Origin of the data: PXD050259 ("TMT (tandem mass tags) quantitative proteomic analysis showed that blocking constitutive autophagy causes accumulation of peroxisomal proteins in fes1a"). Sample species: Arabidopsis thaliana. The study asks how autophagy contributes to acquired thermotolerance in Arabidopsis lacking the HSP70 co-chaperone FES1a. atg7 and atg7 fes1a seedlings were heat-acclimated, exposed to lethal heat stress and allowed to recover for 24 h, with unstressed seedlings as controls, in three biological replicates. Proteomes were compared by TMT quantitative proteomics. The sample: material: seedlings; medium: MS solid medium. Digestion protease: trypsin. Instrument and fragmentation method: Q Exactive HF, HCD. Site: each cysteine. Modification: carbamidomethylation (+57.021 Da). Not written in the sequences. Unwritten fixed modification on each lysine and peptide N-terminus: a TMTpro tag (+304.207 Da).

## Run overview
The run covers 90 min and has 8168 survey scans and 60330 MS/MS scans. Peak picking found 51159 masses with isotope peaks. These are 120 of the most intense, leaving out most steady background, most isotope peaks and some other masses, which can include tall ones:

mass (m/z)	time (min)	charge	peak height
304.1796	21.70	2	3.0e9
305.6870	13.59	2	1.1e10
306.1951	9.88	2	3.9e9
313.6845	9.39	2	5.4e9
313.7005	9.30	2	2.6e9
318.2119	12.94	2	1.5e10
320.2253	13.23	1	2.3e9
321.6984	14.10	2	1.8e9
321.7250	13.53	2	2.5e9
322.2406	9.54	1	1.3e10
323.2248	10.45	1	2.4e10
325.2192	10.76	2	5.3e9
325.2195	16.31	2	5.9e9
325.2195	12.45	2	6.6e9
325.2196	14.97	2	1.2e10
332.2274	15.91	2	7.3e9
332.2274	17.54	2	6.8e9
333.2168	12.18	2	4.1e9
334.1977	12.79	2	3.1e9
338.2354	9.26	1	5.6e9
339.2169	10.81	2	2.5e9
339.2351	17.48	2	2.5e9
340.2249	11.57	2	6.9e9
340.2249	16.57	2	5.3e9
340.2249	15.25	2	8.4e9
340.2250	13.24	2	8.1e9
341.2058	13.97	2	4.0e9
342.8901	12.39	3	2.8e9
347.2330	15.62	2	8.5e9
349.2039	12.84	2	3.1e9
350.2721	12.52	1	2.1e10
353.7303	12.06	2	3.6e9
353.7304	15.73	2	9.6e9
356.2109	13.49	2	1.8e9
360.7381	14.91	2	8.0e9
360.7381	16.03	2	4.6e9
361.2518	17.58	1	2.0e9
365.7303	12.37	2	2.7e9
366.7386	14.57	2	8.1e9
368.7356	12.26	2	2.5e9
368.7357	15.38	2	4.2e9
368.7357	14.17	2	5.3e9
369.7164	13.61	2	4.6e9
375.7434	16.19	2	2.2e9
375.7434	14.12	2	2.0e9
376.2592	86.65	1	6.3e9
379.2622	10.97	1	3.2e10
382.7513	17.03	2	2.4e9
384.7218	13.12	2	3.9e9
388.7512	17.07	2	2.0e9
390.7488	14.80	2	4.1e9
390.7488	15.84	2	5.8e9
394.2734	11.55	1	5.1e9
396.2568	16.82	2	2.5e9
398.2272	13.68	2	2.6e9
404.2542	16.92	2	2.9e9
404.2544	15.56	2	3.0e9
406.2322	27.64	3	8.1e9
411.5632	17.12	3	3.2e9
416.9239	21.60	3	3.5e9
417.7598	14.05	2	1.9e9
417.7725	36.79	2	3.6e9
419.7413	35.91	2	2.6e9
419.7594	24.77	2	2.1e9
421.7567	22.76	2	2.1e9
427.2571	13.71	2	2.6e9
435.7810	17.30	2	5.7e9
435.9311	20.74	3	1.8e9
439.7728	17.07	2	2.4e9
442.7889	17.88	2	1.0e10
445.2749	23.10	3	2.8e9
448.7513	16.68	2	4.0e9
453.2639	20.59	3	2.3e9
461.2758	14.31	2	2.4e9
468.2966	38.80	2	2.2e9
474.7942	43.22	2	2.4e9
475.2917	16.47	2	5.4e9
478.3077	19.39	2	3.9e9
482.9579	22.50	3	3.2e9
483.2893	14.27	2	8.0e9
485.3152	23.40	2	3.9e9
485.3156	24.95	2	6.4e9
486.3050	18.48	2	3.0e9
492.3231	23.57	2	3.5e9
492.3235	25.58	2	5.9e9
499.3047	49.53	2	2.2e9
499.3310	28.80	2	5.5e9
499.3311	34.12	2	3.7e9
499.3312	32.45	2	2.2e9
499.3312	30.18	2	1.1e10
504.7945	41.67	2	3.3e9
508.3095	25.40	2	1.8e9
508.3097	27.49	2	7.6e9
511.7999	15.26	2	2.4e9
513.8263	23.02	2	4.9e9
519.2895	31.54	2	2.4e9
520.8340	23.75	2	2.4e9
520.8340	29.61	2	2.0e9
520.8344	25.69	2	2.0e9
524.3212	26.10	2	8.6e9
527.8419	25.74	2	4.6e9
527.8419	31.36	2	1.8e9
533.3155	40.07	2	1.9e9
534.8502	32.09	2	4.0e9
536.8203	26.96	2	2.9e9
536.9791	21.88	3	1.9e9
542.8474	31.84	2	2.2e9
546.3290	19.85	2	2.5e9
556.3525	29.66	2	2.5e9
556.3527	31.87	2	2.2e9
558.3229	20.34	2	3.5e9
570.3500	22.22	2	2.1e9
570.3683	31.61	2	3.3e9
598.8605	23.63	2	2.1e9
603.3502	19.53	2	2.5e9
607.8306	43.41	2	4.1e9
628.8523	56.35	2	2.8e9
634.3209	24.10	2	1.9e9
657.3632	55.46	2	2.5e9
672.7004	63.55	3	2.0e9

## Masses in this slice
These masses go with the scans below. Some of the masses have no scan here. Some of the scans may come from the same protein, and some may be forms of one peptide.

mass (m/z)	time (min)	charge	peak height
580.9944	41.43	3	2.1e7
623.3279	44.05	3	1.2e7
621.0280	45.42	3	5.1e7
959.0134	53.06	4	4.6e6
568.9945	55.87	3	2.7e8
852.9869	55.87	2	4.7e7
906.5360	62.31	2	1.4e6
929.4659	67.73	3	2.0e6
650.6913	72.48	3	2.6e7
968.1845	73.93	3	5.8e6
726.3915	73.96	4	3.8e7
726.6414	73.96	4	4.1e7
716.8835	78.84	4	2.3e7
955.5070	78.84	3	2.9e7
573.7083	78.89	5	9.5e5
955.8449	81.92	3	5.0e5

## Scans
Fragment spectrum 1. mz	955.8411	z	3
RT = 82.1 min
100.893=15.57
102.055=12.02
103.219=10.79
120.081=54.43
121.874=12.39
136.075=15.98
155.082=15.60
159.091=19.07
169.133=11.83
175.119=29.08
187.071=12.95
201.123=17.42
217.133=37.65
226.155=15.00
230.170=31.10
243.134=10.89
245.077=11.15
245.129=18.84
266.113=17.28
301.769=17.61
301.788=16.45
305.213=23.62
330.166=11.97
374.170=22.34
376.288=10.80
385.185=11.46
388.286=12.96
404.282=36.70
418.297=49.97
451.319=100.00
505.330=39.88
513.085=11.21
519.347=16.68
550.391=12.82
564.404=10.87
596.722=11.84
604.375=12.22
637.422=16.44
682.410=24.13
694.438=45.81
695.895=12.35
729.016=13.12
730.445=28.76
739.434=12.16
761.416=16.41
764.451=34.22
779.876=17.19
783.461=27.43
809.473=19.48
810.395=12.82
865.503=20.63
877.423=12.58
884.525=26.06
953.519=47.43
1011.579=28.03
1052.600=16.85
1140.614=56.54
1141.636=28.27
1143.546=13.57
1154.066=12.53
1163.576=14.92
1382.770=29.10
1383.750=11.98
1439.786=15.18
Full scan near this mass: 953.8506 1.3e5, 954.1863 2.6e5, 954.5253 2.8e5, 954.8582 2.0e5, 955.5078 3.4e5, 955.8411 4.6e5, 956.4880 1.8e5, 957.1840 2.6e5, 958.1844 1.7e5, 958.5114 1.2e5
Hits: {"LTYTLDEIEGPFEVGSDGSVK picked at isotope +1": 0.99}
From: Oxygen-evolving enhancer protein 1-2, chloroplastic (PSBO2, Q9S841)
Fragment ions: 102.055 [Imm-E], 120.081 [Imm-F], 136.075 [Imm-Y], 305.213 [cleaved tag], 330.166 [int. TLD], 374.170 [int. PFE], 418.297 [b1], 451.319 [y1], 519.347 [b2], 550.391 [y2], 637.422 [y3], 682.410 [b3], 694.438 [y4], 783.461 [b4], 809.473 [y5], 953.519 [y7], 1011.579 [b6], 1052.600 [y8], 1140.614 [b7], 1439.786 [b10]

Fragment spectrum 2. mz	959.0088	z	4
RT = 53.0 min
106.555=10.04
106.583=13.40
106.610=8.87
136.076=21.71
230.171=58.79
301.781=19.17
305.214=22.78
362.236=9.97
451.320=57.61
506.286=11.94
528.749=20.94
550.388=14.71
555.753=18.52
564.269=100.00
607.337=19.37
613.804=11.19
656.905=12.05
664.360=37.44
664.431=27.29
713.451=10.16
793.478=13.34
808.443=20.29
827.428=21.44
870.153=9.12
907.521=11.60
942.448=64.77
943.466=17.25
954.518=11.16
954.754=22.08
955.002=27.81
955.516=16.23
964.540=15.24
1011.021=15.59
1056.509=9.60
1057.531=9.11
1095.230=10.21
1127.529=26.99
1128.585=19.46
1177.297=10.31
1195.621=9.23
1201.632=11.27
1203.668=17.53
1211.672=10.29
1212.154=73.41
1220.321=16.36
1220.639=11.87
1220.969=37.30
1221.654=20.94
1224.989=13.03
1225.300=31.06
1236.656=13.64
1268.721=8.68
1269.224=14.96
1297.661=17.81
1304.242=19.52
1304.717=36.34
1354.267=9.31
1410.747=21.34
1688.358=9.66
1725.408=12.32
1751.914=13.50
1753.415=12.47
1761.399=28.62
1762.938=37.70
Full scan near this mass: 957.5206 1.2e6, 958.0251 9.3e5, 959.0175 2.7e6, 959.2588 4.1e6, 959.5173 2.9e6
Hits: {"GGSTGYDNAVALPAGGRGDEEELSKENVK": 0.99}
From: Oxygen-evolving enhancer protein 1-2, chloroplastic (PSBO2, Q9S841)
Fragment ions: 136.076 [Imm-Y], 305.214 [cleaved tag], 362.236 [b1], 451.320 [y1], 506.286 [b3], 550.388 [y2], 607.337 [b4], 656.905 [y6²⁺], 664.360 [b5], 664.431 [y3], 713.451 [y7²⁺], 793.478 [y4], 808.443 [y17³⁺], 827.428 [b6], 942.448 [b7], 954.518 [precursor-H2O⁴⁺], 954.754 [precursor-NH3⁴⁺], 955.002 [precursor-NH3⁴⁺+i], 955.516 [y11-H2O²⁺], 964.540 [y11²⁺], 1011.021 [b19²⁺], 1056.509 [b8], 1095.230 [b27³⁺], 1127.529 [b9], 1212.154 [y17²⁺], 1268.721 [y18²⁺], 1269.224 [y18²⁺+i]

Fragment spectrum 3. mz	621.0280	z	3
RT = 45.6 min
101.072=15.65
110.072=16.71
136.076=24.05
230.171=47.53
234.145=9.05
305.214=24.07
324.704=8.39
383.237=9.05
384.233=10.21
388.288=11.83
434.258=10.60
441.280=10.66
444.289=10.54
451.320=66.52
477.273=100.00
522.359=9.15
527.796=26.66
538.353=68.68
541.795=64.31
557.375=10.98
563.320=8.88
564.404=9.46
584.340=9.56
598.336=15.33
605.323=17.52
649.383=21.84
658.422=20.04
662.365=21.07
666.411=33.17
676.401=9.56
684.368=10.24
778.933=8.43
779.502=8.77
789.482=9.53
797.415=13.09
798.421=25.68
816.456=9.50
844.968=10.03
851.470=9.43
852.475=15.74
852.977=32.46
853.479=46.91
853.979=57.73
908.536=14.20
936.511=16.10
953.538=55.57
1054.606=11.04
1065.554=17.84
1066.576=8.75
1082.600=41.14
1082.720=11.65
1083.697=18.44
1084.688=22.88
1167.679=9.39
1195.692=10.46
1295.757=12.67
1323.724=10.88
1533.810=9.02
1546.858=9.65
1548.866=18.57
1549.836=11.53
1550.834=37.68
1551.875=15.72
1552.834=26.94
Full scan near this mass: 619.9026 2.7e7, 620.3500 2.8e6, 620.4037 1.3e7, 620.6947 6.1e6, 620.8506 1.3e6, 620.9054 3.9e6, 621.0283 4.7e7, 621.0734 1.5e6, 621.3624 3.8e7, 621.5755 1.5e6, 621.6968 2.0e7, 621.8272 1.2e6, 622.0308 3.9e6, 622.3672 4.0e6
Hits: {"RLTYDEIQSK": 0.99}
From: Oxygen-evolving enhancer protein 1-2, chloroplastic (PSBO2, Q9S841) (or a close relative)
Fragment ions: 101.072 [Imm-Q], 136.076 [Imm-Y], 305.214 [cleaved tag], 324.704 [y3-H2O²⁺], 451.320 [y1], 477.273 [b5²⁺], 538.353 [y2], 541.795 [b6²⁺], 557.375 [b2-NH3], 598.336 [b7²⁺], 649.383 [y3-NH3], 658.422 [b3-NH3], 662.365 [b8²⁺], 666.411 [y3], 779.502 [y4], 908.536 [y5], 936.511 [b5-NH3], 953.538 [b5], 1065.554 [b6-NH3], 1323.724 [b8]

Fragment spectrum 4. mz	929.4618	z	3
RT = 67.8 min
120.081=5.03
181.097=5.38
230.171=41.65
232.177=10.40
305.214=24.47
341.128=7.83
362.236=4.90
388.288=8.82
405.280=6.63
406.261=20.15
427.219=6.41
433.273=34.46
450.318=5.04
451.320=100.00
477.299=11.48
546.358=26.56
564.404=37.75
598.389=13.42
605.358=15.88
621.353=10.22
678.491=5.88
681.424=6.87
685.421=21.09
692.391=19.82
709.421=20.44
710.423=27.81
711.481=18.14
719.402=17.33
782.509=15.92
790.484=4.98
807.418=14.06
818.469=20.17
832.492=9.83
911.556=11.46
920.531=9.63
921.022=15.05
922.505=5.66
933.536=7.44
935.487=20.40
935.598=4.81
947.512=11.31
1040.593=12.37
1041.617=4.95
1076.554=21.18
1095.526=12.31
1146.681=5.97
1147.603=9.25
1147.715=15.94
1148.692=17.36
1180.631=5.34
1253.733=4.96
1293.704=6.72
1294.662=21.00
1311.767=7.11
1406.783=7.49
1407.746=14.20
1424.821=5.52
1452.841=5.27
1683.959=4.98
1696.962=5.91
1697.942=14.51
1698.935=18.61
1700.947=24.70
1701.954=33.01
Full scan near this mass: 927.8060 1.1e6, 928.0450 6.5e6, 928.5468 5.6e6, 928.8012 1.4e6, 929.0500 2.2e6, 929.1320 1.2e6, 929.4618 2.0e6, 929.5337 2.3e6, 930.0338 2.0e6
Hits: {"GTGTAN[+0.9840]QCPTIDGGSETFSFK picked at isotope +2": 0.90}
From: Oxygen-evolving enhancer protein 1-2, chloroplastic (PSBO2, Q9S841) (or a close relative)
Fragment ions: 120.081 [Imm-F], 305.214 [cleaved tag], 362.236 [b1], 427.219 [int. PTID], 451.320 [y1], 598.389 [y2], 621.353 [b4], 685.421 [y3], 692.391 [b5], 807.418 [b6], 832.492 [y4], 933.536 [y5]

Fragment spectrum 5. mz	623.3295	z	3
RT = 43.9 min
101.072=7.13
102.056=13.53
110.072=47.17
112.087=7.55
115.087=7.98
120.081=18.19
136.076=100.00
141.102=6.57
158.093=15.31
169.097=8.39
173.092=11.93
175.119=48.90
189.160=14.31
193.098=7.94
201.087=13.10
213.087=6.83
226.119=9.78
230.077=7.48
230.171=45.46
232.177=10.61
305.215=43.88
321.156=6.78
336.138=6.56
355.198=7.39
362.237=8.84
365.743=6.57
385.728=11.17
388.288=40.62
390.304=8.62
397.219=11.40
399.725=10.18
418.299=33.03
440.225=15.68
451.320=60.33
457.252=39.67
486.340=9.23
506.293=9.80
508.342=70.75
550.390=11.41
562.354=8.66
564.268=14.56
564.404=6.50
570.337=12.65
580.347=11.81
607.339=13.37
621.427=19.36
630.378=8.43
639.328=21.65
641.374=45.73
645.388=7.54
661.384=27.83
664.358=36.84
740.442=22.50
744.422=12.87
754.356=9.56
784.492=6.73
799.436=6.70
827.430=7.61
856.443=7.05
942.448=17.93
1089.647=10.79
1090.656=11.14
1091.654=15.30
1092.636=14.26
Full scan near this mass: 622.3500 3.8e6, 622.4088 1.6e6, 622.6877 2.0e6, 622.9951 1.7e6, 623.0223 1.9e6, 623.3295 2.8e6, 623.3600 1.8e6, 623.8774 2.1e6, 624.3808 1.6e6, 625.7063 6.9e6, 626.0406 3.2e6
Hits: {"GGSTGYDNAVALPAGGR picked at isotope +1": 0.99}
From: Oxygen-evolving enhancer protein 1-2, chloroplastic (PSBO2, Q9S841) (or a close relative)
Fragment ions: 112.087 [Imm-R-NH3], 136.076 [Imm-Y], 158.093 [y1-NH3], 175.119 [y1], 226.119 [int. PAG], 305.215 [cleaved tag], 362.237 [b1], 440.225 [y5-NH3], 457.252 [y5], 506.293 [b3], 570.337 [y6], 607.339 [b4], 641.374 [y7], 664.358 [b5], 740.442 [y8], 827.430 [b6], 942.448 [b7]

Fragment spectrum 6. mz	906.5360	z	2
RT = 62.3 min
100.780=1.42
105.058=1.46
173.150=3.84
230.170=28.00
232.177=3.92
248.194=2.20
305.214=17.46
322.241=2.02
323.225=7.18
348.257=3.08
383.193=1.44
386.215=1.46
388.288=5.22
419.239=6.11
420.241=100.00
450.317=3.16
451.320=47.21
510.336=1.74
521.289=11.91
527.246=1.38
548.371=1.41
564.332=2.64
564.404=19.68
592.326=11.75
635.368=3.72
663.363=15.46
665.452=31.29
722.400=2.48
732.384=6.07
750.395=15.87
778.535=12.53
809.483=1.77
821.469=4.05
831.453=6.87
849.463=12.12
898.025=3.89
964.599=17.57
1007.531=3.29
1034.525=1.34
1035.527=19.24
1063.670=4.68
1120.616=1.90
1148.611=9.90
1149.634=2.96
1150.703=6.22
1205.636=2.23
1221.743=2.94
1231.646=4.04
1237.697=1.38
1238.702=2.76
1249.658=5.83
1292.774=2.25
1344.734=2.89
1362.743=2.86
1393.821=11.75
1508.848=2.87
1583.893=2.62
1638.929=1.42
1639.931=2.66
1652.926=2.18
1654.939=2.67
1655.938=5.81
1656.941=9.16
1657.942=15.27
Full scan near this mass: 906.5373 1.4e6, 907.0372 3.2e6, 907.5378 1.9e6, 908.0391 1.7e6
Hits: {"NTAASVGEITLK": 0.99}
From: Oxygen-evolving enhancer protein 1-2, chloroplastic (PSBO2, Q9S841) (or a close relative)
Fragment ions: 305.214 [cleaved tag], 451.320 [y1], 564.404 [y2], 665.452 [y3], 732.384 [b5-NH3], 778.535 [y4], 831.453 [b6-NH3], 898.025 [precursor-NH3²⁺], 964.599 [y6], 1063.670 [y7], 1150.703 [y8], 1221.743 [y9], 1231.646 [b10-NH3], 1292.774 [y10], 1344.734 [b11-NH3], 1393.821 [y11]

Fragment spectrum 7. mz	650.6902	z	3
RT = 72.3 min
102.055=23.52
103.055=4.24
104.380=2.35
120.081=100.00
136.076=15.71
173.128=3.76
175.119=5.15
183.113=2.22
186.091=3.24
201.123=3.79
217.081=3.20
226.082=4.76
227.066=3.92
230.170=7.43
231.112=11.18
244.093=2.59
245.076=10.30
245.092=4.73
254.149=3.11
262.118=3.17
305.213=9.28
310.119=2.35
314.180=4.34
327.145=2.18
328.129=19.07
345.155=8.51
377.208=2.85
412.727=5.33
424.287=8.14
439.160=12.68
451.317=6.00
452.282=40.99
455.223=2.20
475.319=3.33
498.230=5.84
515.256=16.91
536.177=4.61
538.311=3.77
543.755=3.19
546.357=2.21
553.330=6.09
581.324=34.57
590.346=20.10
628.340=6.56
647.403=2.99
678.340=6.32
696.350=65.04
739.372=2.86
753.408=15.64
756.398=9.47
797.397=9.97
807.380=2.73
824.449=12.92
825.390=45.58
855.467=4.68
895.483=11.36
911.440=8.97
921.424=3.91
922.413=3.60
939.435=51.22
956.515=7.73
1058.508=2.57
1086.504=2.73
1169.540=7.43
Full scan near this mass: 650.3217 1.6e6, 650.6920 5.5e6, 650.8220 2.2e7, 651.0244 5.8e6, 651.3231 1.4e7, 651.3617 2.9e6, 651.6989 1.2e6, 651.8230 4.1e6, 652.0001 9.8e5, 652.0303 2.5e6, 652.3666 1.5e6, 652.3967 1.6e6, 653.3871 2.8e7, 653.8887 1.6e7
Hits: {"GIDYAAVTVQLPGGER": 0.99}
From: Oxygen-evolving enhancer protein 1-2, chloroplastic (PSBO2, Q9S841) (or a close relative)
Fragment ions: 102.055 [Imm-E], 136.076 [Imm-Y], 175.119 [y1], 305.213 [cleaved tag], 475.319 [b2], 498.230 [y5-NH3], 515.256 [y5], 590.346 [b3], 628.340 [y6], 739.372 [y7-NH3], 753.408 [b4], 756.398 [y7], 824.449 [b5], 855.467 [y8], 895.483 [b6], 956.515 [y9]

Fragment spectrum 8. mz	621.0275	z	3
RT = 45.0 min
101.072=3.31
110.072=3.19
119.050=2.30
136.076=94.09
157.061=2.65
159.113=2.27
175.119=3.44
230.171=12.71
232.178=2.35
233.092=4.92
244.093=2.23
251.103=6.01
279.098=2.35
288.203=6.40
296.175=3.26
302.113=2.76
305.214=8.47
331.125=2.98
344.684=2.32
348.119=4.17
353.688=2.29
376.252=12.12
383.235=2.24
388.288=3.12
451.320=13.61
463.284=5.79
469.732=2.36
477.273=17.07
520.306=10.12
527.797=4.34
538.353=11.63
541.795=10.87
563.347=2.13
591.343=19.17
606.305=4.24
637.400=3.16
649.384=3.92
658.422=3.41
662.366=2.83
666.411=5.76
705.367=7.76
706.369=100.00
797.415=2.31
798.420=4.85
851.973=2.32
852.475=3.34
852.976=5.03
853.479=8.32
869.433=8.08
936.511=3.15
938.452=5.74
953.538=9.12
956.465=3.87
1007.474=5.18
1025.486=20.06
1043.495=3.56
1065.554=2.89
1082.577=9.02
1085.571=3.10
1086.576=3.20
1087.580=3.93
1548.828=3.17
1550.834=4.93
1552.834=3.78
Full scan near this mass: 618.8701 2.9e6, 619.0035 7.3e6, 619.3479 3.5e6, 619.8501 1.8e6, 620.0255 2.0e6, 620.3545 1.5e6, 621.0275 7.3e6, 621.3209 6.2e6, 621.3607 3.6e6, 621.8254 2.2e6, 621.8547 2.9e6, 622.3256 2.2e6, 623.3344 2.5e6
The same precursor as scan 3. Shared peaks include scan 3's b5, b5²⁺, b6²⁺, b8²⁺, y1, y2 and y3.
Hits: {"RLTYDEIQSK": 0.99}
From: Oxygen-evolving enhancer protein 1-2, chloroplastic (PSBO2, Q9S841) (or a close relative)
Fragment ions: 101.072 [Imm-Q], 136.076 [Imm-Y], 305.214 [cleaved tag], 451.320 [y1], 477.273 [b5²⁺], 538.353 [y2], 541.795 [b6²⁺], 649.384 [y3-NH3], 658.422 [b3-NH3], 662.366 [b8²⁺], 666.411 [y3], 936.511 [b5-NH3], 953.538 [b5], 1065.554 [b6-NH3], 1082.577 [b6]

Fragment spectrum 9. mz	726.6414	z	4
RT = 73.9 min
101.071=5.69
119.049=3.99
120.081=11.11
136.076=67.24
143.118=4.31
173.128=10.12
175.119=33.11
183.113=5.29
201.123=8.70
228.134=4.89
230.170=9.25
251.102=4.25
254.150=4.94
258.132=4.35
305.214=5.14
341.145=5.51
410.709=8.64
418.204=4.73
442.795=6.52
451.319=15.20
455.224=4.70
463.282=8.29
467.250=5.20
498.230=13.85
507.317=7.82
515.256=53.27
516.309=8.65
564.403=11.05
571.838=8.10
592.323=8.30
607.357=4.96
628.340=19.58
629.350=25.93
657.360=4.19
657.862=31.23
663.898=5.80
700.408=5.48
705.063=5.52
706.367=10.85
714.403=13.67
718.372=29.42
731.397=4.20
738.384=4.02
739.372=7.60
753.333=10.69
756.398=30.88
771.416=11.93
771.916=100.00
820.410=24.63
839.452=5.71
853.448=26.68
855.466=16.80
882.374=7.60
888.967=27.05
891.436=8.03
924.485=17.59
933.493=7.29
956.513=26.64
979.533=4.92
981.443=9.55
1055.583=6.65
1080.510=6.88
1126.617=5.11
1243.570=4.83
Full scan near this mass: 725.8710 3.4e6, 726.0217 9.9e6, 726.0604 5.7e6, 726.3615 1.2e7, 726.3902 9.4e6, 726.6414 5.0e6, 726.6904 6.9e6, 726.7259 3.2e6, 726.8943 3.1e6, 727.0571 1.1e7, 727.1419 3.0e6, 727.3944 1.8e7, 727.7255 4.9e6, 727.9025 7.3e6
Hits: {"FKEEDGIDYAAVTVQLPGGER picked at isotope +1": 0.99}
From: Oxygen-evolving enhancer protein 1-2, chloroplastic (PSBO2, Q9S841) (or a close relative)
Fragment ions: 101.071 [Imm-Q], 120.081 [Imm-F], 136.076 [Imm-Y], 173.128 [int. VT-CO], 175.119 [y1], 183.113 [int. VT-H2O], 201.123 [int. VT], 228.134 [int. VQ], 258.132 [y5²⁺], 305.214 [cleaved tag], 341.145 [int. PGGE], 418.204 [y4], 442.795 [b2²⁺], 498.230 [y5-NH3], 507.317 [b3²⁺], 515.256 [y5], 571.838 [b4²⁺], 628.340 [y6], 629.350 [b5²⁺], 657.862 [b6²⁺], 714.403 [b7²⁺], 738.384 [y14²⁺], 739.372 [y7-NH3], 756.398 [y7], 771.916 [b8²⁺], 853.448 [b9²⁺], 855.466 [y8], 888.967 [b10²⁺], 924.485 [b11²⁺], 956.513 [y9], 1055.583 [y10], 1126.617 [y11]

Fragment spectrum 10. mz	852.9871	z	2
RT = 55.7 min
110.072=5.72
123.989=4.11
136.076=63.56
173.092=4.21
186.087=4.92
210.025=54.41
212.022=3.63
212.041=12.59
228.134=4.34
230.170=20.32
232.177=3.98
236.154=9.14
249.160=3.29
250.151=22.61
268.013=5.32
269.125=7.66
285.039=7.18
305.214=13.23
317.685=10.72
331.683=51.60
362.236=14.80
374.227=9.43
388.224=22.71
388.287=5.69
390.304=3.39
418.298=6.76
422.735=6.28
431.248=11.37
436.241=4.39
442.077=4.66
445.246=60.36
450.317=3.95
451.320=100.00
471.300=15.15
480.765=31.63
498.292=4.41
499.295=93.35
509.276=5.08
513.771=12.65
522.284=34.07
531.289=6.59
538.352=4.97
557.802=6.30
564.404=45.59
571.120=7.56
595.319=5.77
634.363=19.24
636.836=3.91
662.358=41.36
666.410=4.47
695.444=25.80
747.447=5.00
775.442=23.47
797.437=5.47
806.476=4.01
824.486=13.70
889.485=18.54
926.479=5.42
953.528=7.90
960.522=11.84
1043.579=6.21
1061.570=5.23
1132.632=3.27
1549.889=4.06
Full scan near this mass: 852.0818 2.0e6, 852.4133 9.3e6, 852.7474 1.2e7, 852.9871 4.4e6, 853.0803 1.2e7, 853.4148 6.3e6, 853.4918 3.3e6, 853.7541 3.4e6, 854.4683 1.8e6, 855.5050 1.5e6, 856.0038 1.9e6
Against scan 8, this peptide measures about 156.10 Da lighter. The peaks in common include scan 8's y1, y2 and y3. Shifted by that mass: that scan's b5 to 797.437 (b4 here), b6 to 926.479 (b5 here).
Hits: {"LTYDEIQSK": 0.99}
From: Oxygen-evolving enhancer protein 1-2, chloroplastic (PSBO2, Q9S841) (or a close relative)
Fragment ions: 136.076 [Imm-Y], 305.214 [cleaved tag], 390.304 [a1], 418.298 [b1], 451.320 [y1], 538.352 [y2], 666.410 [y3], 797.437 [b4], 926.479 [b5]

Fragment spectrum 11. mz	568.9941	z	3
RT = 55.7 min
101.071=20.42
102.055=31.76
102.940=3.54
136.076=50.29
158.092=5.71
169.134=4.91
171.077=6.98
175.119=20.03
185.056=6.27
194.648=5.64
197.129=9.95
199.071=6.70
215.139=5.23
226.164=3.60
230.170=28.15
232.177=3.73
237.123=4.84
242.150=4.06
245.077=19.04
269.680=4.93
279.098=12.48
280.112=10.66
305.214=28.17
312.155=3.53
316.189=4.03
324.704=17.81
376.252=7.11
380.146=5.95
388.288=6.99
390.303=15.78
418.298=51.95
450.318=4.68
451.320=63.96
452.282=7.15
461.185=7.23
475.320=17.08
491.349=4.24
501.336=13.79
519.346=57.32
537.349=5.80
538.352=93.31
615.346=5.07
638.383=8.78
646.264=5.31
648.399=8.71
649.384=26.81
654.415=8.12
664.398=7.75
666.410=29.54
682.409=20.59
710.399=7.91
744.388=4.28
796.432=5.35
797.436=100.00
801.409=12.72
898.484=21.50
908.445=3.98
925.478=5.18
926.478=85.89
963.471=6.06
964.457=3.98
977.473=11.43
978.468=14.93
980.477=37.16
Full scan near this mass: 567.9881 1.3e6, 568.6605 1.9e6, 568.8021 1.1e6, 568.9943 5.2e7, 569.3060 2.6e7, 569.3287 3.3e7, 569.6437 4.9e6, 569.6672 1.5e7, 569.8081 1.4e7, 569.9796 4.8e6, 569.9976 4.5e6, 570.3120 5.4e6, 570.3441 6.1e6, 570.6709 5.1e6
The same neutral mass as scan 10, at another charge and at about the same time. Shared peaks include scan 10's b1, b4, b5, y1, y2 and y3.
Hits: {"LTYDEIQSK": 0.99}
From: Oxygen-evolving enhancer protein 1-2, chloroplastic (PSBO2, Q9S841) (or a close relative)
Fragment ions: 101.071 [Imm-Q], 102.055 [Imm-E], 136.076 [Imm-Y], 226.164 [y1²⁺], 242.150 [int. IQ], 245.077 [int. DE], 269.680 [y2²⁺], 279.098 [int. YD], 305.214 [cleaved tag], 324.704 [y3-H2O²⁺], 380.146 [int. TYD], 390.303 [a1], 418.298 [b1], 451.320 [y1], 491.349 [a2], 501.336 [b2-H2O], 519.346 [b2], 538.352 [y2], 648.399 [y3-H2O], 649.384 [y3-NH3], 654.415 [a3], 664.398 [b3-H2O], 666.410 [y3], 682.409 [b3], 797.436 [b4], 898.484 [a5], 926.478 [b5]

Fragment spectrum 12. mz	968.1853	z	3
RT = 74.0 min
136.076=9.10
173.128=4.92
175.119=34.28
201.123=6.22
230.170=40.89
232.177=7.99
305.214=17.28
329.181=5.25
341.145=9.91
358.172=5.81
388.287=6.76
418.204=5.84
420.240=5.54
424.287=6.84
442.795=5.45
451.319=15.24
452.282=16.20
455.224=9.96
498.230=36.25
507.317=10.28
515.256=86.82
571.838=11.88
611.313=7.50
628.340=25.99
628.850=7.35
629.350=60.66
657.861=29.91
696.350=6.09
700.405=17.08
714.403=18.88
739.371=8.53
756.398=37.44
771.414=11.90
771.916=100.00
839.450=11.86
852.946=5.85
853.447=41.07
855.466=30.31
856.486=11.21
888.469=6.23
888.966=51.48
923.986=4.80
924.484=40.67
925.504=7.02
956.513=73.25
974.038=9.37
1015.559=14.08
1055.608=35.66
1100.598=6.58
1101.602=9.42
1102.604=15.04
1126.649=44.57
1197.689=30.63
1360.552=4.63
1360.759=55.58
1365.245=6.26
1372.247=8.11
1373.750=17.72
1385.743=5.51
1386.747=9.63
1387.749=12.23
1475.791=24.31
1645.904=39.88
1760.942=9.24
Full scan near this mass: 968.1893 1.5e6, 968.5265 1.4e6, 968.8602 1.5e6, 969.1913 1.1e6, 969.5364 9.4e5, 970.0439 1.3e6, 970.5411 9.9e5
Compared with scan 7, the neutral mass is about 952.49 Da heavier. Recurring here: scan 7's y1, y5, y6, y7, y8 and y9.
Hits: {"FKEEDGIDYAAVTVQLPGGER": 0.99}
From: Oxygen-evolving enhancer protein 1-2, chloroplastic (PSBO2, Q9S841) (or a close relative)
Fragment ions: 136.076 [Imm-Y], 173.128 [int. VT-CO], 175.119 [y1], 201.123 [int. VT], 305.214 [cleaved tag], 329.181 [int. TVQ], 341.145 [int. PGGE], 418.204 [y4], 424.287 [a1], 442.795 [b2²⁺], 452.282 [b1], 498.230 [y5-NH3], 507.317 [b3²⁺], 515.256 [y5], 571.838 [b4²⁺], 611.313 [y6-NH3], 628.340 [y6], 629.350 [b5²⁺], 657.861 [b6²⁺], 714.403 [b7²⁺], 739.371 [y7-NH3], 756.398 [y7], 771.916 [b8²⁺], 853.447 [b9²⁺], 855.466 [y8], 888.966 [b10²⁺], 924.484 [b11²⁺], 956.513 [y9]

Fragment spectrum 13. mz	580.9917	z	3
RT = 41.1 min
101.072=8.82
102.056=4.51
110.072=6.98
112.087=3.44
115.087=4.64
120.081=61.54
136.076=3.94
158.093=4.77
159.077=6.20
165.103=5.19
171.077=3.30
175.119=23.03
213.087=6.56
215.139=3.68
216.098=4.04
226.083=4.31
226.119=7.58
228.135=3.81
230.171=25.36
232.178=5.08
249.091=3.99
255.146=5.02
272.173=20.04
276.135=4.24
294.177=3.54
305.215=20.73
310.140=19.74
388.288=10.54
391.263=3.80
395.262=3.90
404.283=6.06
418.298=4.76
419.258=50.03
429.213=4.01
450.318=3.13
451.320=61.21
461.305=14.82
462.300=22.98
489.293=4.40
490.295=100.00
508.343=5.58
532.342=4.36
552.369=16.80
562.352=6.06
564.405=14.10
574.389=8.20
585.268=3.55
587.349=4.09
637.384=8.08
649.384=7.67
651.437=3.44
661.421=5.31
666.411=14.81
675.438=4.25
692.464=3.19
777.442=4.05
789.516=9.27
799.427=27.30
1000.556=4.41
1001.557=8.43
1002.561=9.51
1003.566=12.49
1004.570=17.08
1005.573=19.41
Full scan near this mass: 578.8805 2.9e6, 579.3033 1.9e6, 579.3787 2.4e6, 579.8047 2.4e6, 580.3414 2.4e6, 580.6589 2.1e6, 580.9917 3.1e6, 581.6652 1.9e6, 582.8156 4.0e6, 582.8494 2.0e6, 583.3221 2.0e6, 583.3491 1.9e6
Hits: {"NAPPDFQNTK picked at isotope +1": 0.99}
From: Oxygen-evolving enhancer protein 1-2, chloroplastic (PSBO2, Q9S841)
Fragment ions: 101.072 [Imm-Q], 120.081 [Imm-F], 213.087 [int. PD], 216.098 [int. NT], 276.135 [int. FQ], 305.215 [cleaved tag], 310.140 [int. PPD], 391.263 [a1], 419.258 [b1], 451.320 [y1], 462.300 [a2], 490.295 [b2], 552.369 [y2], 585.268 [int. PPDFQ], 587.349 [b3], 649.384 [y3-NH3], 666.411 [y3], 777.442 [y4-NH3], 799.427 [b5]

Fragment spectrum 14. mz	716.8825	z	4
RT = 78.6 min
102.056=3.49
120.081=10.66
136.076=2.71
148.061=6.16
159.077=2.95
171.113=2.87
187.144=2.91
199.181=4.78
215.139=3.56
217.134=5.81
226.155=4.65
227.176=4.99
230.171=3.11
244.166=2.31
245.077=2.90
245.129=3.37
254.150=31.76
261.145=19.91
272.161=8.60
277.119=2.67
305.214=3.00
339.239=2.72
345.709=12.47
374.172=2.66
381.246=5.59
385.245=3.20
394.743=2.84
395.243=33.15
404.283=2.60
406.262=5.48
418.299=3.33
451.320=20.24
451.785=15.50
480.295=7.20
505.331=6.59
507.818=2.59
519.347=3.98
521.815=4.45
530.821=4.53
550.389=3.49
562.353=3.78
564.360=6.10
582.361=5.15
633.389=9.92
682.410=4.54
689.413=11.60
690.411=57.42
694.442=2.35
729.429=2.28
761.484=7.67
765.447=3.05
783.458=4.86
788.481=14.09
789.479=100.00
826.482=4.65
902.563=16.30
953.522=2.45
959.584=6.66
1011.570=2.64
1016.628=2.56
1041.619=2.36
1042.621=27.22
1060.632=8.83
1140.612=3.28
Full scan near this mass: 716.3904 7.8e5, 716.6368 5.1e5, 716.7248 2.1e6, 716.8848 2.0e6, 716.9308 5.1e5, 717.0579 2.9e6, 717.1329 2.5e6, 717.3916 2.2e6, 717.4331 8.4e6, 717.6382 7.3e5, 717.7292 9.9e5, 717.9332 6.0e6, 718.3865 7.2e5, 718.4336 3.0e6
Hits: {"LTYTLDEIEGPFEVGSDGSVK": 0.90}
From: Oxygen-evolving enhancer protein 1-2, chloroplastic (PSBO2, Q9S841)
Fragment ions: 102.056 [Imm-E], 120.081 [Imm-F], 136.076 [Imm-Y], 305.214 [cleaved tag], 418.299 [b1], 451.320 [y1], 519.347 [b2], 550.389 [y2], 682.410 [b3], 694.442 [y4], 765.447 [b4-H2O], 783.458 [b4], 953.522 [y7], 1011.570 [b6], 1140.612 [b7]
Probable co-eluting peptide: TVGAGVIGTILE/2 at m/z 717.43, with 148.061 [y1], 261.145 [y2], 505.331 [b2], 562.353 [b3], 633.389 [b4], 690.411 [b5], 789.479 [b6], 902.563 [b7], 959.584 [b8], 1060.632 [b9]

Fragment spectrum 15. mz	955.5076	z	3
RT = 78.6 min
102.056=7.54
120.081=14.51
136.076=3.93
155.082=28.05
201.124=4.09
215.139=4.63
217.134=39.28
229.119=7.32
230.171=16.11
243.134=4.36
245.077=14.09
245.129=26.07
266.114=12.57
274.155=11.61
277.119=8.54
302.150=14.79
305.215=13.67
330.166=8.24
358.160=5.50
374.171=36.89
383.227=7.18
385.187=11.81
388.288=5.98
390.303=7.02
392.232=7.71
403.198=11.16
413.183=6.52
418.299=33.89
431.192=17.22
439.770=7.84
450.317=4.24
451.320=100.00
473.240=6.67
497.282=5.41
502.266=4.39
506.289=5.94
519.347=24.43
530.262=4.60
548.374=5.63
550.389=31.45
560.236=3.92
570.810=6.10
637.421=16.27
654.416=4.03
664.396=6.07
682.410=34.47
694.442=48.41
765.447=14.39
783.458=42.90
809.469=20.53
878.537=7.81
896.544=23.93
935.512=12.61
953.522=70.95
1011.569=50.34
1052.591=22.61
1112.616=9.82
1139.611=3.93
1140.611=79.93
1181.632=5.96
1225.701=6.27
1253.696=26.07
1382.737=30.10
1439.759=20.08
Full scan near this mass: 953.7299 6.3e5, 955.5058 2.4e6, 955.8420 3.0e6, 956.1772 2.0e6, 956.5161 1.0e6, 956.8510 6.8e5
Same neutral mass as scan 14, in a different charge state and at about the same time. Recurring here: that scan's b3, b4, b6, b7, y1, y2, y4 and y7.
Hits: {"LTYTLDEIEGPFEVGSDGSVK": 0.99}
From: Oxygen-evolving enhancer protein 1-2, chloroplastic (PSBO2, Q9S841)
Fragment ions: 102.056 [Imm-E], 120.081 [Imm-F], 136.076 [Imm-Y], 155.082 [int. GP], 201.124 [int. LD-CO], 215.139 [int. TL], 217.134 [int. PF-CO], 229.119 [int. LD], 243.134 [int. EI], 245.077 [int. DE], 245.129 [int. PF], 277.119 [int. FE], 302.150 [int. GPF], 305.215 [cleaved tag], 330.166 [int. TLD], 358.160 [int. LDE], 374.171 [int. PFE], 390.303 [a1], 418.299 [b1], 431.192 [int. EGPF], 451.320 [y1], 473.240 [int. PFEV], 519.347 [b2], 530.262 [int. PFEVG], 550.389 [y2], 637.421 [y3], 654.416 [a3], 664.396 [b3-H2O], 682.410 [b3], 694.442 [y4], 765.447 [b4-H2O], 783.458 [b4], 809.469 [y5], 878.537 [b5-H2O], 896.544 [b5], 935.512 [y7-H2O], 953.522 [y7], 1011.569 [b6], 1052.591 [y8], 1112.616 [a7], 1140.611 [b7], 1181.632 [y9], 1225.701 [a8], 1253.696 [b8], 1382.737 [b9], 1439.759 [b10]

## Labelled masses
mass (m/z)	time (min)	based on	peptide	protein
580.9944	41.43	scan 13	NAPPDFQNTK picked at isotope +1	PSBO2
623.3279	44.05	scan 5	GGSTGYDNAVALPAGGR picked at isotope +1	PSBO2 (or a close relative)
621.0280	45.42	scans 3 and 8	RLTYDEIQSK	PSBO2 (or a close relative)
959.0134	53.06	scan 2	GGSTGYDNAVALPAGGRGDEEELSKENVK	PSBO2
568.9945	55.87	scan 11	LTYDEIQSK	PSBO2 (or a close relative)
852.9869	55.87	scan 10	LTYDEIQSK	PSBO2 (or a close relative)
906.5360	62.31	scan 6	NTAASVGEITLK	PSBO2 (or a close relative)
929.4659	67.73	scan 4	GTGTAN[+0.9840]QCPTIDGGSETFSFK picked at isotope +2	PSBO2 (or a close relative)
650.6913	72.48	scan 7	GIDYAAVTVQLPGGER	PSBO2 (or a close relative)
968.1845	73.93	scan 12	FKEEDGIDYAAVTVQLPGGER	PSBO2 (or a close relative)
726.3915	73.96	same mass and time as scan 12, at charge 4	FKEEDGIDYAAVTVQLPGGER	PSBO2 (or a close relative)
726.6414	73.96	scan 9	FKEEDGIDYAAVTVQLPGGER picked at isotope +1	PSBO2 (or a close relative)
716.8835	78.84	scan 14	LTYTLDEIEGPFEVGSDGSVK	PSBO2
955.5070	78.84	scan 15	LTYTLDEIEGPFEVGSDGSVK	PSBO2
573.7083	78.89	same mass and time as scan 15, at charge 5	LTYTLDEIEGPFEVGSDGSVK	PSBO2
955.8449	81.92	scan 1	LTYTLDEIEGPFEVGSDGSVK picked at isotope +1	PSBO2

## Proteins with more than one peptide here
- Scans 1, 2, 3, 4, 5, 6, 7, 8, 9, 10, 11, 12, 13, 14 and 15: 10 peptides of Oxygen-evolving enhancer protein 1-2, chloroplastic (PSBO2, Q9S841). These scans cover residues 90-99, 106-126, 152-161, 166-207 and 247-287 of its 331 residues. 7 of the peptides could also come from a close relative.